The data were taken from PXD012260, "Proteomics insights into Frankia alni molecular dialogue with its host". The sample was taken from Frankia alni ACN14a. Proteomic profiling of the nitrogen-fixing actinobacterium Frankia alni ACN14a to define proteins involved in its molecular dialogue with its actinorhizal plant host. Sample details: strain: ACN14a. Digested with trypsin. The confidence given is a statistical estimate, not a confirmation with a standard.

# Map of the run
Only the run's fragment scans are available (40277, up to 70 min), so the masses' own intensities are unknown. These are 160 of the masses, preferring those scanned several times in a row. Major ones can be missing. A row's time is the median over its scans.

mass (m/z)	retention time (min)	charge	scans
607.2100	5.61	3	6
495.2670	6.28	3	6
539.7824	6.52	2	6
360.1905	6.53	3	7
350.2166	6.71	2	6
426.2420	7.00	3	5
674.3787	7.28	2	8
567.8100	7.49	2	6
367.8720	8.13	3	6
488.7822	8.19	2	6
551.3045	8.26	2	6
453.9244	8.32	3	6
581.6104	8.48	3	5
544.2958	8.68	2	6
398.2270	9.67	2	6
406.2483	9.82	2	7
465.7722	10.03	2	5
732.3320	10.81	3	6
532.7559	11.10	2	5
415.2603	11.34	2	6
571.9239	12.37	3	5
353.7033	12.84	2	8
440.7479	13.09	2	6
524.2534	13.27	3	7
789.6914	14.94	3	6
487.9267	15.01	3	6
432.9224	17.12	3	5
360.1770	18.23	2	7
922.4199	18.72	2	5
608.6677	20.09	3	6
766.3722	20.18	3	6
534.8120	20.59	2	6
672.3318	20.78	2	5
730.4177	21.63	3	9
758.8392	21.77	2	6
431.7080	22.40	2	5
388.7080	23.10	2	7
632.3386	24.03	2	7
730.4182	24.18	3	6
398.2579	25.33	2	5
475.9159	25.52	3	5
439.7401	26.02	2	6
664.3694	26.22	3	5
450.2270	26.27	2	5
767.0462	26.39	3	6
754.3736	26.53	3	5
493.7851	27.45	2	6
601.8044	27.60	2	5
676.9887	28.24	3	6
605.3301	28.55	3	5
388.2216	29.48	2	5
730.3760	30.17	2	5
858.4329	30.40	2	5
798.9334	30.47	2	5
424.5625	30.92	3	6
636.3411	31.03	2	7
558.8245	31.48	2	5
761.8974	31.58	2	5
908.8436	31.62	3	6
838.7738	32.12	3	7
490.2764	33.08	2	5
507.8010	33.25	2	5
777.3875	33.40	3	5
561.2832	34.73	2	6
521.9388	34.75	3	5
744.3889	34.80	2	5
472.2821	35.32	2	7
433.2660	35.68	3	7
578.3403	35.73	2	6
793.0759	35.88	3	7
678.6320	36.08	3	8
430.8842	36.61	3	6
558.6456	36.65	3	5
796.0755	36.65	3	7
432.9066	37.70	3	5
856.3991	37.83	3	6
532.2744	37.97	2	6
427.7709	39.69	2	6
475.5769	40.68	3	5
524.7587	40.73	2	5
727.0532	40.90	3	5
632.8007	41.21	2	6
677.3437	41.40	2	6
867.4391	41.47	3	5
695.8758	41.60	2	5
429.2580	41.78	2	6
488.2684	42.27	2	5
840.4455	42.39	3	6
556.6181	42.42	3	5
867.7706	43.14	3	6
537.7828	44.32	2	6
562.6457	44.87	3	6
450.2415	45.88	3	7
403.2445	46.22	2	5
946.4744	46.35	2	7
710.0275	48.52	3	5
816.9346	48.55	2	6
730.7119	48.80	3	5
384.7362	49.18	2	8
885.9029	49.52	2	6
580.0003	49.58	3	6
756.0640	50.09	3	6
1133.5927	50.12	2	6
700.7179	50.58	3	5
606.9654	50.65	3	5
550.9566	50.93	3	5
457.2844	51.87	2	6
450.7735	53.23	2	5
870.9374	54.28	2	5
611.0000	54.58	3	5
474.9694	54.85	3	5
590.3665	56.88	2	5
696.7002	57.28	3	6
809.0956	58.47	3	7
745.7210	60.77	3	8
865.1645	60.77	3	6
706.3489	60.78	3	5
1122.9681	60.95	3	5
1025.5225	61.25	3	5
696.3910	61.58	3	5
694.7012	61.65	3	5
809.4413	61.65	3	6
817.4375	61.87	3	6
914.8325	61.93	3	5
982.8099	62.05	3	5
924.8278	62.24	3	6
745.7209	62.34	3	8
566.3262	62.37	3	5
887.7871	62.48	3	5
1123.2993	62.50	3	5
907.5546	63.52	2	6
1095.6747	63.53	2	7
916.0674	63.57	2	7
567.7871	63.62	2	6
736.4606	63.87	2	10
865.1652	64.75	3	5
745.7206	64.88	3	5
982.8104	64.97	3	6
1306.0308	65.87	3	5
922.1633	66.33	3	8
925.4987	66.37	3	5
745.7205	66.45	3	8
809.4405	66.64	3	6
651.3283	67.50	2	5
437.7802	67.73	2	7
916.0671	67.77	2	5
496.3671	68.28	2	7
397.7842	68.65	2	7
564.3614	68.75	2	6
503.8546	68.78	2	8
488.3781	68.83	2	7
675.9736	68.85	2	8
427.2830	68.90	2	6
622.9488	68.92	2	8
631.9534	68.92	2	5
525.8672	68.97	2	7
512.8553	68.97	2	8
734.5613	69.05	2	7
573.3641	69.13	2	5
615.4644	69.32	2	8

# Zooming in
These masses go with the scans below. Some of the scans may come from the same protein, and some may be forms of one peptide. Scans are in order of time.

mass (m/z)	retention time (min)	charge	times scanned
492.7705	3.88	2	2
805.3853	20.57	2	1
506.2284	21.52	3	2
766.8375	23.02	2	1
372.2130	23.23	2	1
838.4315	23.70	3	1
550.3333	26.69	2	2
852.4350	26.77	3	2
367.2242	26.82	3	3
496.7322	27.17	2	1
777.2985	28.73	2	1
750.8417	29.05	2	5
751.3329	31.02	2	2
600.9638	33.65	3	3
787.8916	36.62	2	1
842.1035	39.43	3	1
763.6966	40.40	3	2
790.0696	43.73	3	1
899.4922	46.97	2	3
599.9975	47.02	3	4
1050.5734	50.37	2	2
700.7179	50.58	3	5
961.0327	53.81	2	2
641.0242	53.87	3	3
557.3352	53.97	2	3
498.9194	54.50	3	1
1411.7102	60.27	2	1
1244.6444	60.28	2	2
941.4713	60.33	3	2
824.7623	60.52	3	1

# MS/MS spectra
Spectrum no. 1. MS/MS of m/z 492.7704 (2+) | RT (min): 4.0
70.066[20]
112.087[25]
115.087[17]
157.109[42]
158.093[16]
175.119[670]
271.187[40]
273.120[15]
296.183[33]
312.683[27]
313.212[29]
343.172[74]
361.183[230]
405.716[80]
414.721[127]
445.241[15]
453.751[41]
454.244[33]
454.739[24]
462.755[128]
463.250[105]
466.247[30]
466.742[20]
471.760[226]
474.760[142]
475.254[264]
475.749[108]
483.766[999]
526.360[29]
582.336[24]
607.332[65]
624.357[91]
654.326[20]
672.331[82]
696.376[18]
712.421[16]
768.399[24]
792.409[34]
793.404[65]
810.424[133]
Interpreted peaks: {"y1 +R": 175.119, "y3 +AD": 361.183, "y6 +PVD": 672.331, "y7++ +R": 414.721, "b2 +RR": 313.212, "b5 +PVD": 624.357, "b5++": 312.683, "b7 +AD": 810.424, "b7++": 405.716, "y1-H2O": 157.109, "y1-NH3": 158.093, "y2-NH3": 273.120, "y3-H2O": 343.172, "y6-H2O": 654.326, "b2-NH3": 296.183, "b5-NH3": 607.332, "b7-H2O": 792.409, "b7-NH3": 793.404, "precursor-H2O++": 483.766, "imm P": 70.066, "imm R-NH3": 112.087}
Likeliest peptide: RRPVDADR
Posterior probability: 0.99
Protein: Acetate--CoA ligase (acs, Q0RDF8)

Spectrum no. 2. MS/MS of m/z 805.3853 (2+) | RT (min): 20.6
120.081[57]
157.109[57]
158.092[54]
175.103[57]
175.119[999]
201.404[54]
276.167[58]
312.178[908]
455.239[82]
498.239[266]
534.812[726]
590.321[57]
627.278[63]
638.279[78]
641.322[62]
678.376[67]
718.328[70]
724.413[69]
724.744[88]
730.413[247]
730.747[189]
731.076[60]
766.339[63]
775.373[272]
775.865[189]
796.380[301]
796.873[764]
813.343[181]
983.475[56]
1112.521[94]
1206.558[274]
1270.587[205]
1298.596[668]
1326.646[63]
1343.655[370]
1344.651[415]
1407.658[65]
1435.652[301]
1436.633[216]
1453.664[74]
Interpreted peaks: {"y1 +R": 175.119, "y2 +H": 312.178, "y4 +GE": 498.239, "y5 +E": 627.278, "y7 +GE": 813.343, "b4": 455.239, "b5 +W": 641.322, "b8 +RGE": 983.475, "b9 +E": 1112.521, "b11 +GE": 1298.596, "b12 +H": 1435.652, "b12++": 718.328, "y1-H2O": 157.109, "y1-NH3": 158.092, "y10-NH3++": 638.279, "a11": 1270.587, "a12": 1407.658, "precursor-H2O++": 796.380, "precursor-NH3++": 796.873, "imm F": 120.081}
Likeliest peptide: VAFHWRGEEGEHR
Posterior probability: 0.99
Protein: Acetate--CoA ligase (acs, Q0RDF8)

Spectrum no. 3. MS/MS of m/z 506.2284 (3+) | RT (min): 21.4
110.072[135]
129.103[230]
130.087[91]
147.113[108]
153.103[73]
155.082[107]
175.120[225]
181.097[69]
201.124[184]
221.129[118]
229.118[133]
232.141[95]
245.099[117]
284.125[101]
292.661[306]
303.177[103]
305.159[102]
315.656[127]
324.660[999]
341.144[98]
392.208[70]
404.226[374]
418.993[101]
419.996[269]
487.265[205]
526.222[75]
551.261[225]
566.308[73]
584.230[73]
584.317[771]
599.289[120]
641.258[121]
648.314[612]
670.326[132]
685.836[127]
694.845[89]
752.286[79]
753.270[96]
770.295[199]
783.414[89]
Interpreted peaks: {"y1 +R": 175.120, "y2 +G": 232.141, "y3 +A": 303.177, "y4 +T": 404.226, "y5 +M(ox)": 551.261, "y6 +P": 648.314, "y6++": 324.660, "b2 +GP": 155.082, "b4 +GE": 341.144, "b6 +NA": 526.222, "b7 +D": 641.258, "b8 +E": 770.295, "y5-CH4SO": 487.265, "y6-CH4SO": 584.317, "y6-CH4SO++": 292.661, "y6-H2O++": 315.656, "b8-H2O": 752.286, "b8-NH3": 753.270, "internal EV-CO": 201.124, "internal EV": 229.118, "internal PGE": 284.125, "internal PGENAD": 584.230}
Likeliest peptide: GPGENADEVPM(ox)TAGR
Posterior probability: 0.99
Protein: Acetate--CoA ligase (acs, Q0RDF8)

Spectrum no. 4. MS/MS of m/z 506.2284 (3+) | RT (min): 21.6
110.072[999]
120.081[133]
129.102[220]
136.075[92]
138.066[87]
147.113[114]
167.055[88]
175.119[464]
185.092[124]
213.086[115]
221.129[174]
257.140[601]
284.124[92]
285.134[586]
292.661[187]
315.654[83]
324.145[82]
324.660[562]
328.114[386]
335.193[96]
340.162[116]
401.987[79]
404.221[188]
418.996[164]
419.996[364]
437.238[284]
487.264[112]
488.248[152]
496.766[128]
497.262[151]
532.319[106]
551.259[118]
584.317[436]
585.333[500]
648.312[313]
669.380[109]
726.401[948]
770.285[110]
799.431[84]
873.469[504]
The same precursor as scan 3 and at about the same time. Recurring here: that scan's b8, y1, y4, y5, y6 and y6++.
Interpreted peaks: {"y1 +R": 175.119, "y4 +TAG": 404.221, "y5 +M(ox)": 551.259, "y6 +P": 648.312, "y6++": 324.660, "b8": 770.285, "y5-CH4SO": 487.264, "y6-CH4SO": 584.317, "y6-CH4SO++": 292.661, "y6-H2O++": 315.654}
Likeliest peptide: GPGENADEVPM(ox)TAGR
Posterior probability: 0.90
Protein: Acetate--CoA ligase (acs, Q0RDF8)

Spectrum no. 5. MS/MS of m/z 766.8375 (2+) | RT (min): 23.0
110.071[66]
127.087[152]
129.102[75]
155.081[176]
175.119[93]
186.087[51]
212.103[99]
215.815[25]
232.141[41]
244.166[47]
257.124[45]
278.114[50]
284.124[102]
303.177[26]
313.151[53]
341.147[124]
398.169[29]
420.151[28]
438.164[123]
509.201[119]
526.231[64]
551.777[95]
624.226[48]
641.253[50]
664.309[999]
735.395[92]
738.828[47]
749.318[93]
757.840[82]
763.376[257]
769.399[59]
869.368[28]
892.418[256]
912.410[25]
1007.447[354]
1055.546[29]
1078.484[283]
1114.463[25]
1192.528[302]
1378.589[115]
Against scan 3, the neutral mass is about 16.00 Da heavier. Recurring here: scan 3's b2, b4, b6, b7, y1, y2 and y3. Moved by the same mass: scan 3's y6 to 664.309.
Interpreted peaks: {"y1 +R": 175.119, "y2 +G": 232.141, "y3 +A": 303.177, "y6 +P(ox)M(ox)T": 664.309, "y7 +V": 763.376, "y8 +E": 892.418, "y9 +D": 1007.447, "y10 +A": 1078.484, "y11 +N": 1192.528, "y13 +GE": 1378.589, "b2 +GP": 155.081, "b3 +G": 212.103, "b4 +E": 341.147, "b6 +NA": 526.231, "b7 +D": 641.253, "b9 +EV": 869.368, "b5-NH3": 438.164, "b6-NH3": 509.201, "b7-NH3": 624.226, "a2": 127.087, "a4": 313.151, "internal NA": 186.087, "internal PGE": 284.124, "internal PGEN": 398.169}
Likeliest peptide: GPGENADEVP(ox)M(ox)TAGR
Posterior probability: 0.75
Protein: Acetate--CoA ligase (acs, Q0RDF8), if the peptide is right

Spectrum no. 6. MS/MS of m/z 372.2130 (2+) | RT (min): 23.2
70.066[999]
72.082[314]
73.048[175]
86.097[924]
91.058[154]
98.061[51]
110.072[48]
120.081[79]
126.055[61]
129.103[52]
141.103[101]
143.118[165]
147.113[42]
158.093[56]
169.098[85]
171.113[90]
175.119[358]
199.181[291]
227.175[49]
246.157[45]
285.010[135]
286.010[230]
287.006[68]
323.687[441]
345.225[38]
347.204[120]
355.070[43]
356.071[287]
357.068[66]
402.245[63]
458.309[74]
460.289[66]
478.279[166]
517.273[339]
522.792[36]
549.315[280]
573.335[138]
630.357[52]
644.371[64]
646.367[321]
Interpreted peaks: {"y1 +R": 175.119, "y4 +GFV": 478.279, "y5 +A": 549.315, "y6 +P": 646.367, "y6++": 323.687, "y1-NH3": 158.093, "internal PA-CO": 141.103, "internal PA": 169.098, "imm P": 70.066, "imm V": 72.082, "imm F": 120.081}
Likeliest peptide: PPAGFVR
Posterior probability: 0.98
Protein: Acetate--CoA ligase (acs, Q0RDF8)

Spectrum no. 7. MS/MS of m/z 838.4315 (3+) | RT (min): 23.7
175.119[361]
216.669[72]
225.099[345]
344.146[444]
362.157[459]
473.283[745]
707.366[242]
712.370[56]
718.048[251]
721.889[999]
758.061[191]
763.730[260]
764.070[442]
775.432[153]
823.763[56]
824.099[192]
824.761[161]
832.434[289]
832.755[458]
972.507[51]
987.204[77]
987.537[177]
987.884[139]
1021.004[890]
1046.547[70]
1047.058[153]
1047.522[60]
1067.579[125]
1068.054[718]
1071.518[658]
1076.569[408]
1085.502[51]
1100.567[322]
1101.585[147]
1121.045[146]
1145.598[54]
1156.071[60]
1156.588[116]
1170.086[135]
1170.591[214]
Interpreted peaks: {"y1 +R": 175.119, "y4 +QAV": 473.283, "y11": 1100.567, "y14++ +SVR": 721.889, "y20++": 1076.569, "y20+++": 718.048, "y21+++ +H": 763.730, "b2 +SH": 225.099, "b3 +H": 362.157, "b9": 1071.518, "b12++ +SVR": 707.366, "b19++": 1021.004, "b22++ +QAV": 1170.086, "y20-NH3++": 1068.054, "b3-H2O": 344.146, "precursor-H2O+++": 832.434, "precursor-NH3+++": 832.755, "y21+++ 13C": 764.070, "b22++ 13C": 1170.591}
Likeliest peptide: SHHPPFRPDSVRPGGTVTDQAVR
Posterior probability: 0.90
Protein: Acetate--CoA ligase (acs, Q0RDF8)

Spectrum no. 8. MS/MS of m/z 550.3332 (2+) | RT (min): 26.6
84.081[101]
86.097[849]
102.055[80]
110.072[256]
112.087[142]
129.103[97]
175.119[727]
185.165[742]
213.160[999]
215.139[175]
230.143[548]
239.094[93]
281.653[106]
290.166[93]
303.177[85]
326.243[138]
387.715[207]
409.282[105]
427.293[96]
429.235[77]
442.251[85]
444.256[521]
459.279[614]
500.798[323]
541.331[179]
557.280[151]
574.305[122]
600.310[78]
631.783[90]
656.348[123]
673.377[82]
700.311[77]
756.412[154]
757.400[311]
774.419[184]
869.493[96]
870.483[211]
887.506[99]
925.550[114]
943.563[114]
Interpreted peaks: {"y1 +R": 175.119, "y4 +GAR": 459.279, "y5 +D": 574.305, "y6 +V": 673.377, "y7 +T": 774.419, "y7++": 387.715, "y8 +I": 887.506, "y8++": 444.256, "y9++ +L": 500.798, "b2 +VL": 213.160, "b3 +I": 326.243, "b4 +T": 427.293, "b9": 925.550, "y4-NH3": 442.251, "y5-NH3": 557.280, "y6-NH3": 656.348, "y7-H2O": 756.412, "y7-NH3": 757.400, "y8-H2O": 869.493, "y8-NH3": 870.483, "b4-H2O": 409.282, "a2": 185.165, "precursor-H2O++": 541.331, "internal IT": 215.139, "internal ITVD": 429.235, "imm L/I": 86.097, "imm R-NH3": 112.087}
Likeliest peptide: VLITVDGARR
Posterior probability: 0.99
Protein: Acetate--CoA ligase (acs, Q0RDF8)

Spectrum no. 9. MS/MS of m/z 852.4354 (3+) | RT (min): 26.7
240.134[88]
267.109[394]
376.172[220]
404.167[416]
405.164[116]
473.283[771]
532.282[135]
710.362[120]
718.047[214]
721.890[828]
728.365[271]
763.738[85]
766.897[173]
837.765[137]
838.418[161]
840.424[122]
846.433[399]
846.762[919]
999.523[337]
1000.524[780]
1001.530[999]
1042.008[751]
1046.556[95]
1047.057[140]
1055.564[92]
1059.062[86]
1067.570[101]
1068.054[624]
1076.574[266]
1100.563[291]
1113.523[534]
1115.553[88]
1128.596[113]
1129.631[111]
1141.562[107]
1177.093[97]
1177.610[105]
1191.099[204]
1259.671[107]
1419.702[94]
Relative to scan 7, this peptide measures about 42.01 Da heavier. The peaks in common include that scan's y4, y11, y14++, y20++, y20+++ and y21+++. Moved by the same mass, divided by the ion's charge: that scan's b2 to 267.109, b3 to 404.167, b9 to 1113.523, b12++ to 728.365, b19++ to 1042.008.
Interpreted peaks: {"y4": 473.283, "y11": 1100.563, "y14++ +SVR": 721.890, "y20++": 1076.574, "y20+++": 718.047, "y21+++ +H": 763.738, "b2 +(ac)-SH": 267.109, "b3 +H": 404.167, "b9": 1113.523, "b12++ +SVR": 728.365, "b19++": 1042.008, "b21++ +QA": 1141.562, "b22++ +V": 1191.099, "y20-H2O++": 1067.570, "y20-NH3++": 1068.054, "a3": 376.172, "precursor-H2O+++": 846.433, "precursor-NH3+++": 846.762, "internal PPFRPD": 710.362}
Likeliest peptide: (ac)-SHHPPFRPDSVRPGGTVTDQAVR
Posterior probability: 0.90
Protein: Acetate--CoA ligase (acs, Q0RDF8)

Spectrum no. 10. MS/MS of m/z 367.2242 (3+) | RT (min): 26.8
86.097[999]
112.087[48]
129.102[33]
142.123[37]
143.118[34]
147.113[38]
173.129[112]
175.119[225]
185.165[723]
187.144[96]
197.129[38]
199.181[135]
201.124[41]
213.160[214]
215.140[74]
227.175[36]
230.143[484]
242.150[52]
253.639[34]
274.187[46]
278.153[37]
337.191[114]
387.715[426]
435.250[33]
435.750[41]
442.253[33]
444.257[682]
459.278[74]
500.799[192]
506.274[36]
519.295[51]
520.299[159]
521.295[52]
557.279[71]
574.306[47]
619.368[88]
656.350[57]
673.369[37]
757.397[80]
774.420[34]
The same neutral mass as scan 8, at another charge and at about the same time. The peaks in common include scan 8's y1, y4, y5, y6, y7, y7++, y8++ and y9++.
Interpreted peaks: {"y1 +R": 175.119, "y4 +GAR": 459.278, "y4++": 230.143, "y5 +D": 574.306, "y6 +V": 673.369, "y6++": 337.191, "y7 +T": 774.420, "y7++": 387.715, "y8++ +I": 444.257, "y9++ +L": 500.799, "b2 +VL": 213.160, "y4-NH3": 442.253, "y5-NH3": 557.279, "y6-NH3": 656.350, "y7-NH3": 757.397, "y8-H2O++": 435.250, "a2": 185.165, "internal TV-CO": 173.129, "internal IT-CO": 187.144, "internal IT-H2O": 197.129, "internal LI-CO": 199.181, "internal TV": 201.124, "internal IT": 215.140, "internal LI": 227.175, "imm L/I": 86.097, "imm R-NH3": 112.087}
Likeliest peptide: VLITVDGARR
Posterior probability: 0.99
Protein: Acetate--CoA ligase (acs, Q0RDF8)

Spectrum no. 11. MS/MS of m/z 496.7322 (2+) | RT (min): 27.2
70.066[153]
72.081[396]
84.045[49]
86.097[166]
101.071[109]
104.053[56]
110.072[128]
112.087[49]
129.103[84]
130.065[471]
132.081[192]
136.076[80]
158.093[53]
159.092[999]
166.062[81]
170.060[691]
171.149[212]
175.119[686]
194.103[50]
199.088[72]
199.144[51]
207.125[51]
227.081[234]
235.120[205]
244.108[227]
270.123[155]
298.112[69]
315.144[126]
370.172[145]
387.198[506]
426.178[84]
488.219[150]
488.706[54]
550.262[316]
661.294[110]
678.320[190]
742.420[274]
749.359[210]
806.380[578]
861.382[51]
Interpreted peaks: {"y1 +R": 175.119, "y3 +PD": 387.198, "y4 +Y": 550.262, "y5 +Q": 678.320, "y6 +A": 749.359, "y7 +G": 806.380, "b2 +WG": 244.108, "b3 +A": 315.144, "y1-NH3": 158.093, "y3-NH3": 370.172, "y5-NH3": 661.294, "b4-NH3": 426.178, "precursor-NH3++": 488.219, "imm P": 70.066, "imm Q-NH3": 84.045, "imm Q": 101.071, "imm R-NH3": 112.087, "imm Y": 136.076, "imm W": 159.092}
Likeliest peptide: WGAQYPDR
Posterior probability: 0.99
Protein: Acetate--CoA ligase (acs, Q0RDF8)

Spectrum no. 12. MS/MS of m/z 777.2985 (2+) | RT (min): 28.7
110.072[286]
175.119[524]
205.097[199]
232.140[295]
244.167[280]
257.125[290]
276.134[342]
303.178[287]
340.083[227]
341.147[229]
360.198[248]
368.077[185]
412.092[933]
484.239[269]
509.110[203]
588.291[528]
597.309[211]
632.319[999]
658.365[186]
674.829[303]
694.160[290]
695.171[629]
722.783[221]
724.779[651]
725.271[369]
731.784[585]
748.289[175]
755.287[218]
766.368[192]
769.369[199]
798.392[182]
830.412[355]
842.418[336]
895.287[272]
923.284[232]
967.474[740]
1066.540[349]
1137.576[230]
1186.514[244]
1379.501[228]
Interpreted peaks: {"y1 +R": 175.119, "y2 +G": 232.140, "y3 +A": 303.178, "y6 +PMT": 632.319, "b4": 341.147, "b7 +NAD(fe)": 694.160, "y8-H2O": 842.418}
Likeliest peptide: GPGENADEVPMTAGR plus an iron(III) ion in place of three protons (+52.911 Da), site not determined
Posterior probability: 0.40
Protein: Acetate--CoA ligase (acs, Q0RDF8), if the peptide is right

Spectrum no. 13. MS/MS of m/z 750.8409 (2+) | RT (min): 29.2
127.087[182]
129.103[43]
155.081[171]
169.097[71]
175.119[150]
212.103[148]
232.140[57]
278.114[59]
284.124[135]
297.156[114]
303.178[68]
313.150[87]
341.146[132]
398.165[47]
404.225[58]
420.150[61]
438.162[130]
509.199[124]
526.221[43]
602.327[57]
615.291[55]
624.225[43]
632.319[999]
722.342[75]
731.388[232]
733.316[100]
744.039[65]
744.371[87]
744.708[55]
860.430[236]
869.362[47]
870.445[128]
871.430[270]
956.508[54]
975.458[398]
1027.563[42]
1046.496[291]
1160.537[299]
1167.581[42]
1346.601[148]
Relative to scan 3, this peptide measures about 16.00 Da lighter. Recurring here: scan 3's b2, b4, b6, y1, y2, y3 and y4. Moved by the same mass: that scan's y6 to 632.319.
Interpreted peaks: {"y1 +R": 175.119, "y2 +G": 232.140, "y3 +A": 303.178, "y4 +T": 404.225, "y6 +PM": 632.319, "y7 +V": 731.388, "y8 +E": 860.430, "y9 +D": 975.458, "y10 +A": 1046.496, "y11 +N": 1160.537, "y13 +GE": 1346.601, "b2 +GP": 155.081, "b3 +G": 212.103, "b4 +E": 341.146, "b6 +NA": 526.221, "b9 +DEV": 869.362, "y6-NH3": 615.291, "b5-NH3": 438.162, "b6-NH3": 509.199, "b7-NH3": 624.225, "a2": 127.087, "a4": 313.150, "internal PGE": 284.124, "internal PGEN": 398.165}
Likeliest peptide: GPGENADEVPMTAGR
Posterior probability: 0.99
Protein: Acetate--CoA ligase (acs, Q0RDF8)

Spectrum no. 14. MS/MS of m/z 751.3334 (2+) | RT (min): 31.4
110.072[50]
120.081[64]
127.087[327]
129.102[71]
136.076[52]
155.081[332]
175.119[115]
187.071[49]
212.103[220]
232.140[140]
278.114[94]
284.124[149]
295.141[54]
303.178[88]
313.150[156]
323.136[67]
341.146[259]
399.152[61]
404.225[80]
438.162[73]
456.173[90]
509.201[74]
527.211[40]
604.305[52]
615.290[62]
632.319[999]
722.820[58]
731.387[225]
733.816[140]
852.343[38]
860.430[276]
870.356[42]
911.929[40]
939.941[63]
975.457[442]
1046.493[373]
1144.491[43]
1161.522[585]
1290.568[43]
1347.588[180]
Against scan 13, this peptide measures about 0.98 Da heavier. The peaks in common include that scan's y2, y3, y4, y6, y7, y8, y9 and y10. Moved by the same mass: scan 13's b6 to 527.211, y11 to 1161.522, y13 to 1347.588.
Interpreted peaks: {"y1 +R": 175.119, "y2 +G": 232.140, "y3 +A": 303.178, "y4 +T": 404.225, "y6 +PM": 632.319, "y7 +V": 731.387, "y8 +E": 860.430, "y9 +D": 975.457, "y10 +A": 1046.493, "y11 +N(deam)": 1161.522, "y12 +E": 1290.568, "y13 +G": 1347.588, "y14++ +P": 722.820, "b2 +GP": 155.081, "b3 +G": 212.103, "b4 +E": 341.146, "b5 +N(deam)": 456.173, "b6 +A": 527.211, "y6-NH3": 615.290, "y11-NH3": 1144.491, "b4-H2O": 323.136, "b5-H2O": 438.162, "b6-H2O": 509.201, "b9-H2O": 852.343, "a2": 127.087, "a4": 313.150, "internal GE": 187.071, "internal PGE": 284.124, "internal PGEN(deam)": 399.152}
Likeliest peptide: GPGEN(deam)ADEVPMTAGR
Posterior probability: 0.99
Protein: Acetate--CoA ligase (acs, Q0RDF8)

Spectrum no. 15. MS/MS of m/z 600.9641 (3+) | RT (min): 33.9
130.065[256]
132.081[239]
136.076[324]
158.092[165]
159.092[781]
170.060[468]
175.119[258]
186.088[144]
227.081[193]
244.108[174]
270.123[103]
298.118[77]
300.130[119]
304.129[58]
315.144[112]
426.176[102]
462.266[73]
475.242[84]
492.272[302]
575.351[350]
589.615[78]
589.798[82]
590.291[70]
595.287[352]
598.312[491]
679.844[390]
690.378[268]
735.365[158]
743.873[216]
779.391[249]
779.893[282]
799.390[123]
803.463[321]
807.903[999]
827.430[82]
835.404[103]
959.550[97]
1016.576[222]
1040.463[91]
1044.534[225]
Against scan 11, the neutral mass is about 808.42 Da heavier. Recurring here: that scan's b2, b3 and y1.
Interpreted peaks: {"y1 +R": 175.119, "y4 +SSL": 462.266, "y5 +L": 575.351, "y6 +D": 690.378, "y7 +H": 827.430, "y8++ +R": 492.272, "y10++ +PD": 598.312, "y11++ +Y": 679.844, "y12++ +Q": 743.873, "y13++ +A": 779.391, "y14++ +G": 807.903, "b2 +WG": 244.108, "b3 +A": 315.144, "y1-NH3": 158.092, "y10-NH3++": 589.798, "y12-NH3++": 735.365, "y14-NH3++": 799.390, "b4-NH3": 426.176, "precursor-NH3+++": 595.287, "imm Y": 136.076, "imm W": 159.092, "y13++ 13C": 779.893}
Likeliest peptide: WGAQYPDRHDLSSLR
Posterior probability: 0.99
Protein: Acetate--CoA ligase (acs, Q0RDF8)

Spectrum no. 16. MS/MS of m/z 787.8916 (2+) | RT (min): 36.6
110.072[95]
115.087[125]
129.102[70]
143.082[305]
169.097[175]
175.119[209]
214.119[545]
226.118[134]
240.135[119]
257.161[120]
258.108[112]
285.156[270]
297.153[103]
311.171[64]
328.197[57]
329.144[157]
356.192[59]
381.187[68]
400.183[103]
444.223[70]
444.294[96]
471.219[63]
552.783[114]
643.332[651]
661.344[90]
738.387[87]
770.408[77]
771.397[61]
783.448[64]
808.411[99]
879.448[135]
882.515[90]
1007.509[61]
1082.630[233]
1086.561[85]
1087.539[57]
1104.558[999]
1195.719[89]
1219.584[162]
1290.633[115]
Interpreted peaks: {"y1 +R": 175.119, "y6": 661.344, "y7 +F": 808.411, "y8 +A": 879.448, "y9 +Q": 1007.509, "y10 +P": 1104.558, "y10++": 552.783, "y11 +D": 1219.584, "y12 +A": 1290.633, "b2 +AA": 143.082, "b3 +A": 214.119, "b4 +A": 285.156, "b5 +A": 356.192, "b6 +D": 471.219, "y10-NH3": 1087.539, "a2": 115.087, "a4": 257.161, "a5": 328.197, "internal PQ": 226.118, "internal AAD": 258.108, "internal AAAD": 329.144, "internal PQAF": 444.223}
Likeliest peptide: AAAAADPQAFW(ox)AAAAR
Posterior probability: 0.70
Protein: Acetate--CoA ligase (acs, Q0RDF8), if the peptide is right

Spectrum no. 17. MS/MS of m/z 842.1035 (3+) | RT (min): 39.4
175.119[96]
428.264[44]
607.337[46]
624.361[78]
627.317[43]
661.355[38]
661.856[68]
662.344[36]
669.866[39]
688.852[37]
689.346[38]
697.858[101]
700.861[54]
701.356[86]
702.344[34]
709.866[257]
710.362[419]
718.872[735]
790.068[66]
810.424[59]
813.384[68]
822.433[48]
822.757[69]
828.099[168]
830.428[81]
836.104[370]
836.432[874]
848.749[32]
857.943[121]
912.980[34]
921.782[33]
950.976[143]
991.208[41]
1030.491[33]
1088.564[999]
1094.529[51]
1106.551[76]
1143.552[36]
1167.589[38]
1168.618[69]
Relative to scan 1, this peptide measures about 1539.76 Da heavier. The peaks in common include scan 1's b5, b7 and y1.
Interpreted peaks: {"y1 +R": 175.119, "y10": 1088.564, "y17++": 857.943, "y19++ +AD": 950.976, "y22++ +PVD": 1106.551, "y23+++ +R": 790.068, "b5": 624.361, "b7 +AD": 810.424, "b13++": 661.355, "b14++ +D": 718.872, "b5-NH3": 607.337, "b14-H2O++": 709.866, "b14-NH3++": 710.362, "precursor-H2O+++": 836.104, "precursor-NH3+++": 836.432}
Likeliest peptide: RRPVDADRAAAAADPQAFWAAAAR
Posterior probability: 0.90
Protein: Acetate--CoA ligase (acs, Q0RDF8)

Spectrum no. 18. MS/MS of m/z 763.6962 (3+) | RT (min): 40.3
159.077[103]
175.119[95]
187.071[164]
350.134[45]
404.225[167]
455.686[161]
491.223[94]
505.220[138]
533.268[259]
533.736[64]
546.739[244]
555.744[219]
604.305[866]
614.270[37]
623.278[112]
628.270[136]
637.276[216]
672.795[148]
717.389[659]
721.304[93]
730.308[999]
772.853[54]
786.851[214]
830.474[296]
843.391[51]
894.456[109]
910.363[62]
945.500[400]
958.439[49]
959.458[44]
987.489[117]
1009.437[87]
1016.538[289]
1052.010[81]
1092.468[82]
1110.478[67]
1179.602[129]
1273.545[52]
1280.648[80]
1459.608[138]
Interpreted peaks: {"y1 +R": 175.119, "y3 +TQ": 404.225, "y4 +E": 533.268, "y5 +A": 604.305, "y6 +L": 717.389, "y7 +L": 830.474, "y8 +D": 945.500, "y9 +A": 1016.538, "y10 +Y": 1179.602, "y11 +T": 1280.648, "y15++": 894.456, "y17++ +GE": 987.489, "y18++ +E": 1052.010, "b2 +GE": 187.071, "b8": 910.363, "b8++": 455.686, "b9 +V": 1009.437, "b9++": 505.220, "b10 +T": 1110.478, "b10++": 555.744, "b11 +Y": 1273.545, "b11++": 637.276, "b12++ +A": 672.795, "b13 +D": 1459.608, "b13++": 730.308, "b14++ +L": 786.851, "b15++ +L": 843.391, "b10-H2O": 1092.468, "b10-H2O++": 546.739, "b11-H2O++": 628.270, "b13-H2O++": 721.304, "a2": 159.077, "internal YAD": 350.134}
Likeliest peptide: GEEGEHRDVTYADLLAETQR
Posterior probability: 0.99
Protein: Acetate--CoA ligase (acs, Q0RDF8)

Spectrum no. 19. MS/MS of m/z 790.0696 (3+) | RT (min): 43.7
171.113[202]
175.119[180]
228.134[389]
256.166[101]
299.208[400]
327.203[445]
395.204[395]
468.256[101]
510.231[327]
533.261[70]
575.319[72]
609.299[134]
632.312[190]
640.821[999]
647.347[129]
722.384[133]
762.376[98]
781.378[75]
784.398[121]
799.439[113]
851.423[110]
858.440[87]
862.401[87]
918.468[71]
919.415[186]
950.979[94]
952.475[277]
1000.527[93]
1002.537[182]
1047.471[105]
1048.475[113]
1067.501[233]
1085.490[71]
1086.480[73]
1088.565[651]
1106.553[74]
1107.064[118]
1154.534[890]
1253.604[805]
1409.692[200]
Against scan 17, this peptide measures about 156.10 Da lighter. Shared peaks include that scan's y1, y10, y19++ and y22++. Moved by the same mass, divided by the ion's charge: that scan's b5 to 468.256 (b4 here), b14++ to 640.821 (b13++ here).
Interpreted peaks: {"y1 +R": 175.119, "y10": 1088.565, "y19++": 950.979, "y22++ +PVD": 1106.553, "b4": 468.256, "b13++": 640.821, "b13-NH3++": 632.312, "precursor-NH3+++": 784.398, "y22++ 13C": 1107.064}
Likeliest peptide: RPVDADRAAAAADPQAFWAAAAR
Posterior probability: 0.60
Protein: Acetate--CoA ligase (acs, Q0RDF8), if the peptide is right

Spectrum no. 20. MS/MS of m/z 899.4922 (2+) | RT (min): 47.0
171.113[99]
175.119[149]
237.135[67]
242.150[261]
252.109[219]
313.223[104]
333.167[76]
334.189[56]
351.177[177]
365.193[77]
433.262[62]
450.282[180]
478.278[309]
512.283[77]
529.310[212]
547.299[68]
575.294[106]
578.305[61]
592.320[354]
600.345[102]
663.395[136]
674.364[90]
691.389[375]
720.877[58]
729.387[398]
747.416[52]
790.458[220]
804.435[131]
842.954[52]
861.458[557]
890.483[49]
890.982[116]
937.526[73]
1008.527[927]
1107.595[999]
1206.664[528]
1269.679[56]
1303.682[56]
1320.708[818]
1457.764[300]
Interpreted peaks: {"y1 +R": 175.119, "y5": 529.310, "y6 +A": 600.345, "y7 +F": 747.416, "y8 +G": 804.435, "y9 +G": 861.458, "y10 +F": 1008.527, "y11 +V": 1107.595, "y12 +V": 1206.664, "y13 +N": 1320.708, "y14 +H": 1457.764, "y14++": 729.387, "y17++ +GAV": 842.954, "b2 +IG": 171.113, "b3 +A": 242.150, "b5 +VH": 478.278, "b6 +N": 592.320, "b7 +V": 691.389, "b8 +V": 790.458, "b9 +F": 937.526, "b13": 1269.679, "y5-NH3": 512.283, "y13-NH3": 1303.682, "y14-NH3++": 720.877, "b6-NH3": 575.294, "b7-NH3": 674.364, "a5": 450.282, "a7": 663.395, "precursor-H2O++": 890.483, "precursor-NH3++": 890.982, "internal VH": 237.135, "internal HN": 252.109, "internal VHN": 351.177, "internal GAVH": 365.193}
Likeliest peptide: IGAVHNVVFGGFAPSAVR
Posterior probability: 0.99
Protein: Acetate--CoA ligase (acs, Q0RDF8)

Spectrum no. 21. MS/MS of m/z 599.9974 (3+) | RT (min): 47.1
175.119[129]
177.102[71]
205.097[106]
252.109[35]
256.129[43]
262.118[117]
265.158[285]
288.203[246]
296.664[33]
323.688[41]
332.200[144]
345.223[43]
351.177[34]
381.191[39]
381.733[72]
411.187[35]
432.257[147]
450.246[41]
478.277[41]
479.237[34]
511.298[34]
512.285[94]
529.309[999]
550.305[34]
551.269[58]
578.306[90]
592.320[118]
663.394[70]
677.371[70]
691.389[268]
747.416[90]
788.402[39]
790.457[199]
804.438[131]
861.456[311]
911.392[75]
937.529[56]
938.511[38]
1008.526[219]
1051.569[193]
The same neutral mass as scan 20, at another charge and at about the same time. The peaks in common include scan 20's b8, b9, y1, y5, y7, y8, y9 and y10.
Interpreted peaks: {"y1 +R": 175.119, "y3 +AV": 345.223, "y4 +S": 432.257, "y5 +P": 529.309, "y5++": 265.158, "y7 +FA": 747.416, "y8 +G": 804.438, "y9 +G": 861.456, "y10 +F": 1008.526, "b5": 478.277, "b6 +N": 592.320, "b6++": 296.664, "b7 +V": 691.389, "b8 +V": 790.457, "b9 +F": 937.529, "b11 +GG": 1051.569, "y5-H2O": 511.298, "y5-NH3": 512.285, "a7": 663.394, "internal FG-CO": 177.102, "internal FG": 205.097, "internal HN": 252.109, "internal APS": 256.129, "internal FGG": 262.118, "internal VHN": 351.177, "internal VHNV": 450.246}
Likeliest peptide: IGAVHNVVFGGFAPSAVR
Posterior probability: 0.99
Protein: Acetate--CoA ligase (acs, Q0RDF8)

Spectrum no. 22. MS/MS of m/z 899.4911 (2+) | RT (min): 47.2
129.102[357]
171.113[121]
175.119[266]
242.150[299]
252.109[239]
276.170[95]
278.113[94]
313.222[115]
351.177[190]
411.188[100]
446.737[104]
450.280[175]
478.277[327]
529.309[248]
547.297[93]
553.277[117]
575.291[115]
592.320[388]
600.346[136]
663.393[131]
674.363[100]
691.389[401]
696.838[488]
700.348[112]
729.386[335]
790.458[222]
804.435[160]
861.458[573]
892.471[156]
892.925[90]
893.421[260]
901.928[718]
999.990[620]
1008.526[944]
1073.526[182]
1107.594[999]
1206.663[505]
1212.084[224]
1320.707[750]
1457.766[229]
Same precursor as scan 20 and at about the same time. Shared peaks include scan 20's y8, y9, y10, y11, y12, y13, y14 and y14++.
Interpreted peaks: {"y1 +R": 175.119, "y5": 529.309, "y6 +A": 600.346, "y8 +GF": 804.435, "y9 +G": 861.458, "y10 +F": 1008.526, "y11 +V": 1107.594, "y12 +V": 1206.663, "y13 +N": 1320.707, "y14 +H": 1457.766, "y14++": 729.386, "b2 +IG": 171.113, "b3 +A": 242.150, "b5 +VH": 478.277, "b6 +N": 592.320, "b7 +V": 691.389, "b8 +V": 790.458, "b6-NH3": 575.291, "b7-NH3": 674.363, "a5": 450.280, "a7": 663.393, "internal HN": 252.109, "internal VHN": 351.177}
Likeliest peptide: IGAVHNVVFGGFAPSAVR
Posterior probability: 0.99
Protein: Acetate--CoA ligase (acs, Q0RDF8)

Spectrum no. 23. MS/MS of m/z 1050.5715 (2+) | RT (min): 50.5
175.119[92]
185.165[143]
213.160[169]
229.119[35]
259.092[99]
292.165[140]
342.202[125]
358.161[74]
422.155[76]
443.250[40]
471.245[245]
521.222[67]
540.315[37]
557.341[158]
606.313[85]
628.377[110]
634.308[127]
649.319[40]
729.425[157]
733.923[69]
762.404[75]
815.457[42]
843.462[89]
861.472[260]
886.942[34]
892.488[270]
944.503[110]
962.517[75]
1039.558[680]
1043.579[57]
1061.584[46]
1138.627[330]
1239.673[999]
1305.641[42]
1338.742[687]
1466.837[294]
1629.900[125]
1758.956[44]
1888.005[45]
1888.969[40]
Interpreted peaks: {"y1 +R": 175.119, "y5": 557.341, "y6 +A": 628.377, "y7 +T": 729.425, "y8 +Y": 892.488, "y9 +F": 1039.558, "y10 +V": 1138.627, "y11 +T": 1239.673, "y12 +V": 1338.742, "y13 +K": 1466.837, "y13++": 733.923, "y14 +Y": 1629.900, "y14++": 815.457, "y15 +E": 1758.956, "y16++ +E": 944.503, "b2 +IV": 213.160, "b3 +E": 342.202, "b4 +E": 471.245, "b5 +Y": 634.308, "b6 +K": 762.404, "b7 +V": 861.472, "b8 +T": 962.517, "b9 +V": 1061.584, "y5-NH3": 540.315, "b7-H2O": 843.462, "b9-H2O": 1043.579, "a2": 185.165, "a4": 443.250, "a5": 606.313, "internal VE": 229.119, "internal EE": 259.092, "internal YK": 292.165, "internal VEE": 358.161, "internal EEY": 422.155, "internal VEEY": 521.222}
Likeliest peptide: IVEEYKVTVFYTAPTAIR
Posterior probability: 0.99
Protein: Acetate--CoA ligase (acs, Q0RDF8)

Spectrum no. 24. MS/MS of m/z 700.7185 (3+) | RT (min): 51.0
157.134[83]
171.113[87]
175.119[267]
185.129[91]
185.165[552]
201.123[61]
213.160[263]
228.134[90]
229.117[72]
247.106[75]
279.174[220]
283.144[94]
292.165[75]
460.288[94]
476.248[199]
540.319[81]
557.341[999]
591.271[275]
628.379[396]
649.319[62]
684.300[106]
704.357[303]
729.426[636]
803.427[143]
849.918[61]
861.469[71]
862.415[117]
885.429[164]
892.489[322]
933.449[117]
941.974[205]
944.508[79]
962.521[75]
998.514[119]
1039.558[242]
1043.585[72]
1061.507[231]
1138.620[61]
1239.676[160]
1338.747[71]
Same neutral mass as scan 23, in a different charge state. The peaks in common include scan 23's y5, y6, y7, y8, y9, y10, y11 and y12.
Interpreted peaks: {"y1 +R": 175.119, "y4 +TAI": 460.288, "y5 +P": 557.341, "y5++": 279.174, "y6 +A": 628.379, "y7 +T": 729.426, "y8 +Y": 892.489, "y9 +F": 1039.558, "y10 +V": 1138.620, "y11 +T": 1239.676, "y12 +V": 1338.747, "b2 +IV": 213.160, "b7": 861.469, "b8 +T": 962.521, "y5-NH3": 540.319, "b9-H2O": 1043.585, "a2": 185.165, "internal AI-CO": 157.134, "internal AI": 185.129, "internal VT": 201.123, "internal VE": 229.117, "internal YK": 292.165}
Likeliest peptide: IVEEYKVTVFYTAPTAIR
Posterior probability: 0.99
Protein: Acetate--CoA ligase (acs, Q0RDF8)

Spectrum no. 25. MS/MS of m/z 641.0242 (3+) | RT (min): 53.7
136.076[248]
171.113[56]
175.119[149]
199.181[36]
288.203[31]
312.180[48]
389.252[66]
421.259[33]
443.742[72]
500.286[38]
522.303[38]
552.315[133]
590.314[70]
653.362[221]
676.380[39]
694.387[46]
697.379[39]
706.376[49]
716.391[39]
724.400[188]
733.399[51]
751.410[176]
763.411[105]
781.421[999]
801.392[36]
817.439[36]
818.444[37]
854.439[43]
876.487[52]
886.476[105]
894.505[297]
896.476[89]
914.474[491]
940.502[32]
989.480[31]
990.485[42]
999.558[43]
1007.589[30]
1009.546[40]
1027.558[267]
Interpreted peaks: {"y1 +R": 175.119, "y2 +L": 288.203, "y3 +T": 389.252, "y4 +Y": 552.315, "y5 +T": 653.362, "y6 +A": 724.400, "y7 +G": 781.421, "y8 +L": 894.505, "y9 +L": 1007.589, "b2 +GI": 171.113, "b4 +LH": 421.259, "b5 +T": 522.303, "b6++ +T": 312.180, "b7 +A": 694.387, "b8 +G": 751.410, "b9 +Y": 914.474, "b10 +L": 1027.558, "b16++": 817.439, "y7-H2O": 763.411, "y8-H2O": 876.487, "b7-H2O": 676.380, "b8-H2O": 733.399, "b10-H2O": 1009.546, "a9": 886.476, "a10": 999.558, "imm Y": 136.076}
Likeliest peptide: GILHTTAGYLLGATYTLR
Posterior probability: 0.99
Protein: Acetate--CoA ligase (acs, Q0RDF8)

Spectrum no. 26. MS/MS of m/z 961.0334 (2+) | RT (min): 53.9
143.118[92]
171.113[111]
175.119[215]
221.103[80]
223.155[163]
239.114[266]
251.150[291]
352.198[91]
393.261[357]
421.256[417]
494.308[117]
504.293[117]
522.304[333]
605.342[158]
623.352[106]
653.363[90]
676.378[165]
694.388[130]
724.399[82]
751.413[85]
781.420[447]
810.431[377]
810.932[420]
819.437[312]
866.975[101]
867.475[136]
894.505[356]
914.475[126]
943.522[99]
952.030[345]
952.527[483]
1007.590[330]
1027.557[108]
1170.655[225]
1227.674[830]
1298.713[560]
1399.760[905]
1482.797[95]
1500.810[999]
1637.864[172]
The same neutral mass as scan 25, in a different charge state and at about the same time. Recurring here: that scan's b9, b10, y1, y5, y6, y7, y8 and y9.
Interpreted peaks: {"y1 +R": 175.119, "y5": 653.363, "y6 +A": 724.399, "y7 +G": 781.420, "y8 +L": 894.505, "y9 +L": 1007.590, "y9++": 504.293, "y10 +Y": 1170.655, "y11 +G": 1227.674, "y12 +A": 1298.713, "y13 +T": 1399.760, "y14 +T": 1500.810, "y15 +H": 1637.864, "y15++": 819.437, "b2 +GI": 171.113, "b4 +LH": 421.256, "b5 +T": 522.304, "b6 +T": 623.352, "b7 +A": 694.388, "b8 +G": 751.413, "b9 +Y": 914.475, "b10 +L": 1027.557, "y14-H2O": 1482.797, "y15-H2O++": 810.431, "y16-H2O++": 866.975, "b6-H2O": 605.342, "b7-H2O": 676.378, "a2": 143.118, "a4": 393.261, "a5": 494.308, "precursor-H2O++": 952.030, "precursor-NH3++": 952.527, "internal HT-H2O": 221.103, "internal LH-CO": 223.155, "internal HT": 239.114, "internal LH": 251.150, "internal LHT": 352.198, "y15-H2O++ 13C": 810.932, "y16-H2O++ 13C": 867.475}
Likeliest peptide: GILHTTAGYLLGATYTLR
Posterior probability: 0.99
Protein: Acetate--CoA ligase (acs, Q0RDF8)

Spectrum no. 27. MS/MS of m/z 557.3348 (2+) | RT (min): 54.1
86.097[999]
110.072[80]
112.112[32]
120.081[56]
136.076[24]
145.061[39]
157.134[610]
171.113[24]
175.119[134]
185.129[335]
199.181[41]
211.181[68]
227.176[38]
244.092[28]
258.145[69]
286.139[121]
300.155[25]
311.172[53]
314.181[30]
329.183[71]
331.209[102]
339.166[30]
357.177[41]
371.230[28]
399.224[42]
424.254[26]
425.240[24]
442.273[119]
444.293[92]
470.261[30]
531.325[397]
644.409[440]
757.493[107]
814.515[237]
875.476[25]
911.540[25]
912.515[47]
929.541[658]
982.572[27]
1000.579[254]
Interpreted peaks: {"y1 +R": 175.119, "y3 +GV": 331.209, "y4 +L": 444.293, "y5 +S": 531.325, "y6 +L": 644.409, "y7 +L": 757.493, "y8 +G": 814.515, "y9 +N(deam)": 929.541, "y10 +A": 1000.579, "b2 +LA": 185.129, "b3 +N(deam)": 300.155, "b4 +G": 357.177, "b5 +L": 470.261, "y3-NH3": 314.181, "y9-NH3": 912.515, "y10-H2O": 982.572, "b4-H2O": 339.166, "a2": 157.134, "a4": 329.183, "internal GL": 171.113, "internal LL-CO": 199.181, "internal LL": 227.176, "internal AN(deam)G": 244.092, "internal SLG": 258.145, "internal N(deam)GL": 286.139, "internal GLLS": 371.230, "internal N(deam)GLL": 399.224, "imm L/I": 86.097}
Likeliest peptide: LAN(deam)GLLSLGVR
Posterior probability: 0.99
Protein: Acetate--CoA ligase (acs, Q0RDF8)

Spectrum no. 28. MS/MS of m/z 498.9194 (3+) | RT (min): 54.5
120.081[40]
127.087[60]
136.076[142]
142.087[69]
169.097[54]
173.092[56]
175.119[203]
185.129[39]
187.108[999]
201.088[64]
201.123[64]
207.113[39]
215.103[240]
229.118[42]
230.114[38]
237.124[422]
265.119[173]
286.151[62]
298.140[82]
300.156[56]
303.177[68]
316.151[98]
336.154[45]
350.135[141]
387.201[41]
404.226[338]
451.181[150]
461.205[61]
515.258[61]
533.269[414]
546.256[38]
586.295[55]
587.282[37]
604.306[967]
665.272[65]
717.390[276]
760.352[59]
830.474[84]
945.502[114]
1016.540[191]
Against scan 18, this peptide measures about 794.33 Da lighter. Recurring here: scan 18's y1, y3, y4, y5, y6, y7, y8 and y9. Shifted by that mass: that scan's b9 to 215.103 (b2 here), b10 to 316.151 (b3 here), b13 to 665.272 (b6 here).
Interpreted peaks: {"y1 +R": 175.119, "y2 +Q": 303.177, "y3 +T": 404.226, "y4 +E": 533.269, "y5 +A": 604.306, "y6 +L": 717.390, "y7 +L": 830.474, "y8 +D": 945.502, "y9 +A": 1016.540, "b2 +DV": 215.103, "b3 +T": 316.151, "b6 +YAD": 665.272, "y2-NH3": 286.151, "y3-NH3": 387.201, "y4-H2O": 515.258, "y5-H2O": 586.295, "y5-NH3": 587.282, "b3-H2O": 298.140, "b4-H2O": 461.205, "b7-H2O": 760.352, "a2": 187.108, "internal AE-CO": 173.092, "internal LA": 185.129, "internal AE": 201.088, "internal VT": 201.123, "internal DL": 229.118, "internal TQ": 230.114, "internal TY-CO": 237.124, "internal TY": 265.119, "internal ADL": 300.156, "internal TYA": 336.154, "internal YAD": 350.135, "internal TYAD": 451.181, "imm Y": 136.076}
Likeliest peptide: DVTYADLLAETQR
Posterior probability: 0.99
Protein: Acetate--CoA ligase (acs, Q0RDF8)

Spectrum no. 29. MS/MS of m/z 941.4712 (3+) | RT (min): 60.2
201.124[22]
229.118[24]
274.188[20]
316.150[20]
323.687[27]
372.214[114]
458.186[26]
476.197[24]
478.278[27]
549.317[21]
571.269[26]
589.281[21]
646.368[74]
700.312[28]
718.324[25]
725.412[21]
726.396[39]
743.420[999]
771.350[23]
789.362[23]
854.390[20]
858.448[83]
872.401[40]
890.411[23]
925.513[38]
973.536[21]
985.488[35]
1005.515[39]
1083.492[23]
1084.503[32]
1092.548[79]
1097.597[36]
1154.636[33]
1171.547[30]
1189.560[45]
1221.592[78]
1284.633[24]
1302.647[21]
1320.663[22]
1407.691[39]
Relative to scan 6, this peptide measures about 2078.98 Da heavier. Recurring here: that scan's y4, y5, y6 and y6++.
Interpreted peaks: {"y2 +VR": 274.188, "y4 +GF": 478.278, "y5 +A": 549.317, "y6 +P": 646.368, "y6++": 323.687, "y7 +P": 743.420, "y7++": 372.214, "y8 +D": 858.448, "y9 +F": 1005.515, "y10 +S": 1092.548, "y11 +E": 1221.592, "y12 +V": 1320.663, "y13 +S": 1407.691, "b5": 476.197, "b6 +L": 589.281, "b7 +E": 718.324, "b8 +A": 789.362, "b9 +T": 890.411, "b12 +LEG": 1189.560, "b13 +L": 1302.647, "y7-NH3": 726.396, "b5-H2O": 458.186, "b6-H2O": 571.269, "b7-H2O": 700.312, "b8-H2O": 771.350, "b9-H2O": 872.401, "b10-H2O": 985.488, "b12-H2O": 1171.547, "b13-H2O": 1284.633, "internal LS": 201.124, "internal DL": 229.118, "internal SVE": 316.150}
Likeliest peptide: SATTDLEATLEGLLSVESFDPPAGFVR
Posterior probability: 0.99
Protein: Acetate--CoA ligase (acs, Q0RDF8)

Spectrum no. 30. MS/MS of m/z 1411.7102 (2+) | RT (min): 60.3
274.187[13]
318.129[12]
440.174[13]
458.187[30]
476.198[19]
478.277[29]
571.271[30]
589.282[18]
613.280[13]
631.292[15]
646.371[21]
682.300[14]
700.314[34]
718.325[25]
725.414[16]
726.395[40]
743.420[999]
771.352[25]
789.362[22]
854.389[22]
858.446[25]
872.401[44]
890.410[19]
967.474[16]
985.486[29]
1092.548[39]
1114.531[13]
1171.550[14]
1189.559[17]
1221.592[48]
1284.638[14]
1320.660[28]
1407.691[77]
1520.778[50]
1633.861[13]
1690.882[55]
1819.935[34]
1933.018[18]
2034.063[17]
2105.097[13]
Same neutral mass as scan 29, in a different charge state and at about the same time. The peaks in common include that scan's y4, y6, y7, y8, y10, y11, y12 and y13.
Interpreted peaks: {"y2 +VR": 274.187, "y4 +GF": 478.277, "y6 +PA": 646.371, "y7 +P": 743.420, "y8 +D": 858.446, "y10 +SF": 1092.548, "y11 +E": 1221.592, "y12 +V": 1320.660, "y13 +S": 1407.691, "y14 +L": 1520.778, "y15 +L": 1633.861, "y16 +G": 1690.882, "y17 +E": 1819.935, "y18 +L": 1933.018, "y19 +T": 2034.063, "y20 +A": 2105.097, "b5": 476.198, "b6 +L": 589.282, "b7 +E": 718.325, "b8 +A": 789.362, "b9 +T": 890.410, "b12 +LEG": 1189.559, "y7-NH3": 726.395, "b5-H2O": 458.187, "b6-H2O": 571.271, "b7-H2O": 700.314, "b8-H2O": 771.352, "b9-H2O": 872.401, "b10-H2O": 985.486, "b11-H2O": 1114.531, "b12-H2O": 1171.550, "b13-H2O": 1284.638, "internal TTD": 318.129}
Likeliest peptide: SATTDLEATLEGLLSVESFDPPAGFVR
Posterior probability: 0.99
Protein: Acetate--CoA ligase (acs, Q0RDF8)

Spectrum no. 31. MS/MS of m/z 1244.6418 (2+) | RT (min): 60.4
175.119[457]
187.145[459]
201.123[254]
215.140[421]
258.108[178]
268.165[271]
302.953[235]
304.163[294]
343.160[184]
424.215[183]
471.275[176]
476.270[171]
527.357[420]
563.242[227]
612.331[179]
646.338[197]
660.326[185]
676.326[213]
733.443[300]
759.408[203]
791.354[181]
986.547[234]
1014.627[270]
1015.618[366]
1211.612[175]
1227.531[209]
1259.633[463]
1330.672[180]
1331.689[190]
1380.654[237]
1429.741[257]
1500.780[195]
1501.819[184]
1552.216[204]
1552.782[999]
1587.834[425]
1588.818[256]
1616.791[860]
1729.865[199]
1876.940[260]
Interpreted peaks: {"y1 +R": 175.119, "y12": 1259.633, "y15 +PM(ox)I": 1616.791, "y16 +L": 1729.865, "y17 +F": 1876.940, "b4": 343.160, "b7 +VGI": 612.331, "b8 +F": 759.408, "y15-CH4SO": 1552.782, "b5-H2O": 424.215}
Likeliest peptide: AGDVVGIFLPM(ox)IPEVAAAMLAC(cam)AR
Posterior probability: 0.40
Protein: Acetate--CoA ligase (acs, Q0RDF8), if the peptide is right

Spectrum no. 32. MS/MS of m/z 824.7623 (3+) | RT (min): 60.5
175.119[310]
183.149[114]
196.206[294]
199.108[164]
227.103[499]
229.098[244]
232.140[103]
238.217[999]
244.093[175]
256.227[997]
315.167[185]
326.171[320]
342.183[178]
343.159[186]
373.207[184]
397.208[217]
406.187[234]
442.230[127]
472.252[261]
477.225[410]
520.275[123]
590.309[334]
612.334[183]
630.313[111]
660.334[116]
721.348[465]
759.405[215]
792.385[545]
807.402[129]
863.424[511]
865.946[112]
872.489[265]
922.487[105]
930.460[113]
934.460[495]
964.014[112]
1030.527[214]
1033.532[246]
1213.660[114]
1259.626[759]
Interpreted peaks: {"y1 +R": 175.119, "y3 +C(cam)A": 406.187, "y4 +A": 477.225, "y5 +L": 590.309, "y6 +M": 721.348, "y7 +A": 792.385, "y8 +A": 863.424, "y9 +A": 934.460, "y10 +V": 1033.532, "y12 +PE": 1259.626, "y12++": 630.313, "b3 +AGD": 244.093, "b4 +V": 343.159, "b5 +V": 442.230, "b7 +GI": 612.334, "b8 +F": 759.405, "b9 +L": 872.489, "b12 +PMI": 1213.660, "a4": 315.167, "internal PE-CO": 199.108, "internal PE": 227.103, "internal PEV": 326.171, "internal LPM": 342.183, "internal PEVA": 397.208}
Likeliest peptide: AGDVVGIFLPMIPEVAAAMLAC(cam)AR
Posterior probability: 0.99
Protein: Acetate--CoA ligase (acs, Q0RDF8)

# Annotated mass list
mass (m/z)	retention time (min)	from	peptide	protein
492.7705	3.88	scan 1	RRPVDADR	acs
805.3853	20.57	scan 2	VAFHWRGEEGEHR	acs
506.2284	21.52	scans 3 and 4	GPGENADEVPM(ox)TAGR	acs
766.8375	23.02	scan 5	GPGENADEVP(ox)M(ox)TAGR (uncertain)	acs, if the peptide is right
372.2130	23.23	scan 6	PPAGFVR	acs
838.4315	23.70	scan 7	SHHPPFRPDSVRPGGTVTDQAVR	acs
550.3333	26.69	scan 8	VLITVDGARR	acs
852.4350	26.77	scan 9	(ac)-SHHPPFRPDSVRPGGTVTDQAVR	acs
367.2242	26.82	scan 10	VLITVDGARR	acs
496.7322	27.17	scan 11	WGAQYPDR	acs
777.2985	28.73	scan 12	GPGENADEVPMTAGR with an iron(III) ion in place of three protons (+52.911 Da); the site is not settled (only a guess)	acs, if the peptide is right
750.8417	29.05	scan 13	GPGENADEVPMTAGR	acs
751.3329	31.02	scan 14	GPGEN(deam)ADEVPMTAGR	acs
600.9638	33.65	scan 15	WGAQYPDRHDLSSLR	acs
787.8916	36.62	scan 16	AAAAADPQAFW(ox)AAAAR (uncertain)	acs, if the peptide is right
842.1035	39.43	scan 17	RRPVDADRAAAAADPQAFWAAAAR	acs
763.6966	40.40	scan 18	GEEGEHRDVTYADLLAETQR	acs
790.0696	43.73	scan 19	RPVDADRAAAAADPQAFWAAAAR (uncertain)	acs, if the peptide is right
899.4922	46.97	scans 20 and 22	IGAVHNVVFGGFAPSAVR	acs
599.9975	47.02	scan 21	IGAVHNVVFGGFAPSAVR	acs
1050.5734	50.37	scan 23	IVEEYKVTVFYTAPTAIR	acs
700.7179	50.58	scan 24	IVEEYKVTVFYTAPTAIR	acs
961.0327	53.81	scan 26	GILHTTAGYLLGATYTLR	acs
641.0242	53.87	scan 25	GILHTTAGYLLGATYTLR	acs
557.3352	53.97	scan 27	LAN(deam)GLLSLGVR	acs
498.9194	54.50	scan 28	DVTYADLLAETQR	acs
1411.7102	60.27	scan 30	SATTDLEATLEGLLSVESFDPPAGFVR	acs
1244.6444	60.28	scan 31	AGDVVGIFLPM(ox)IPEVAAAMLAC(cam)AR (only a guess)	acs, if the peptide is right
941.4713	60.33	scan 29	SATTDLEATLEGLLSVESFDPPAGFVR	acs
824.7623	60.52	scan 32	AGDVVGIFLPMIPEVAAAMLAC(cam)AR	acs

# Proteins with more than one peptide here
- Scans 1, 2, 3, 4, 6, 7, 8, 9, 10, 11, 13, 14, 15, 17, 18, 20, 21, 22, 23, 24, 25, 26, 27, 28, 29, 30 and 32: 17 peptides of Acetate--CoA ligase (acs, Q0RDF8). These scans cover residues 2-24, 36-86, 134-212, 222-231, 260-274, 314-331, 387-404 and 409-423 of its 692 residues. Scans 5, 12, 16, 19 and 31 may belong here too.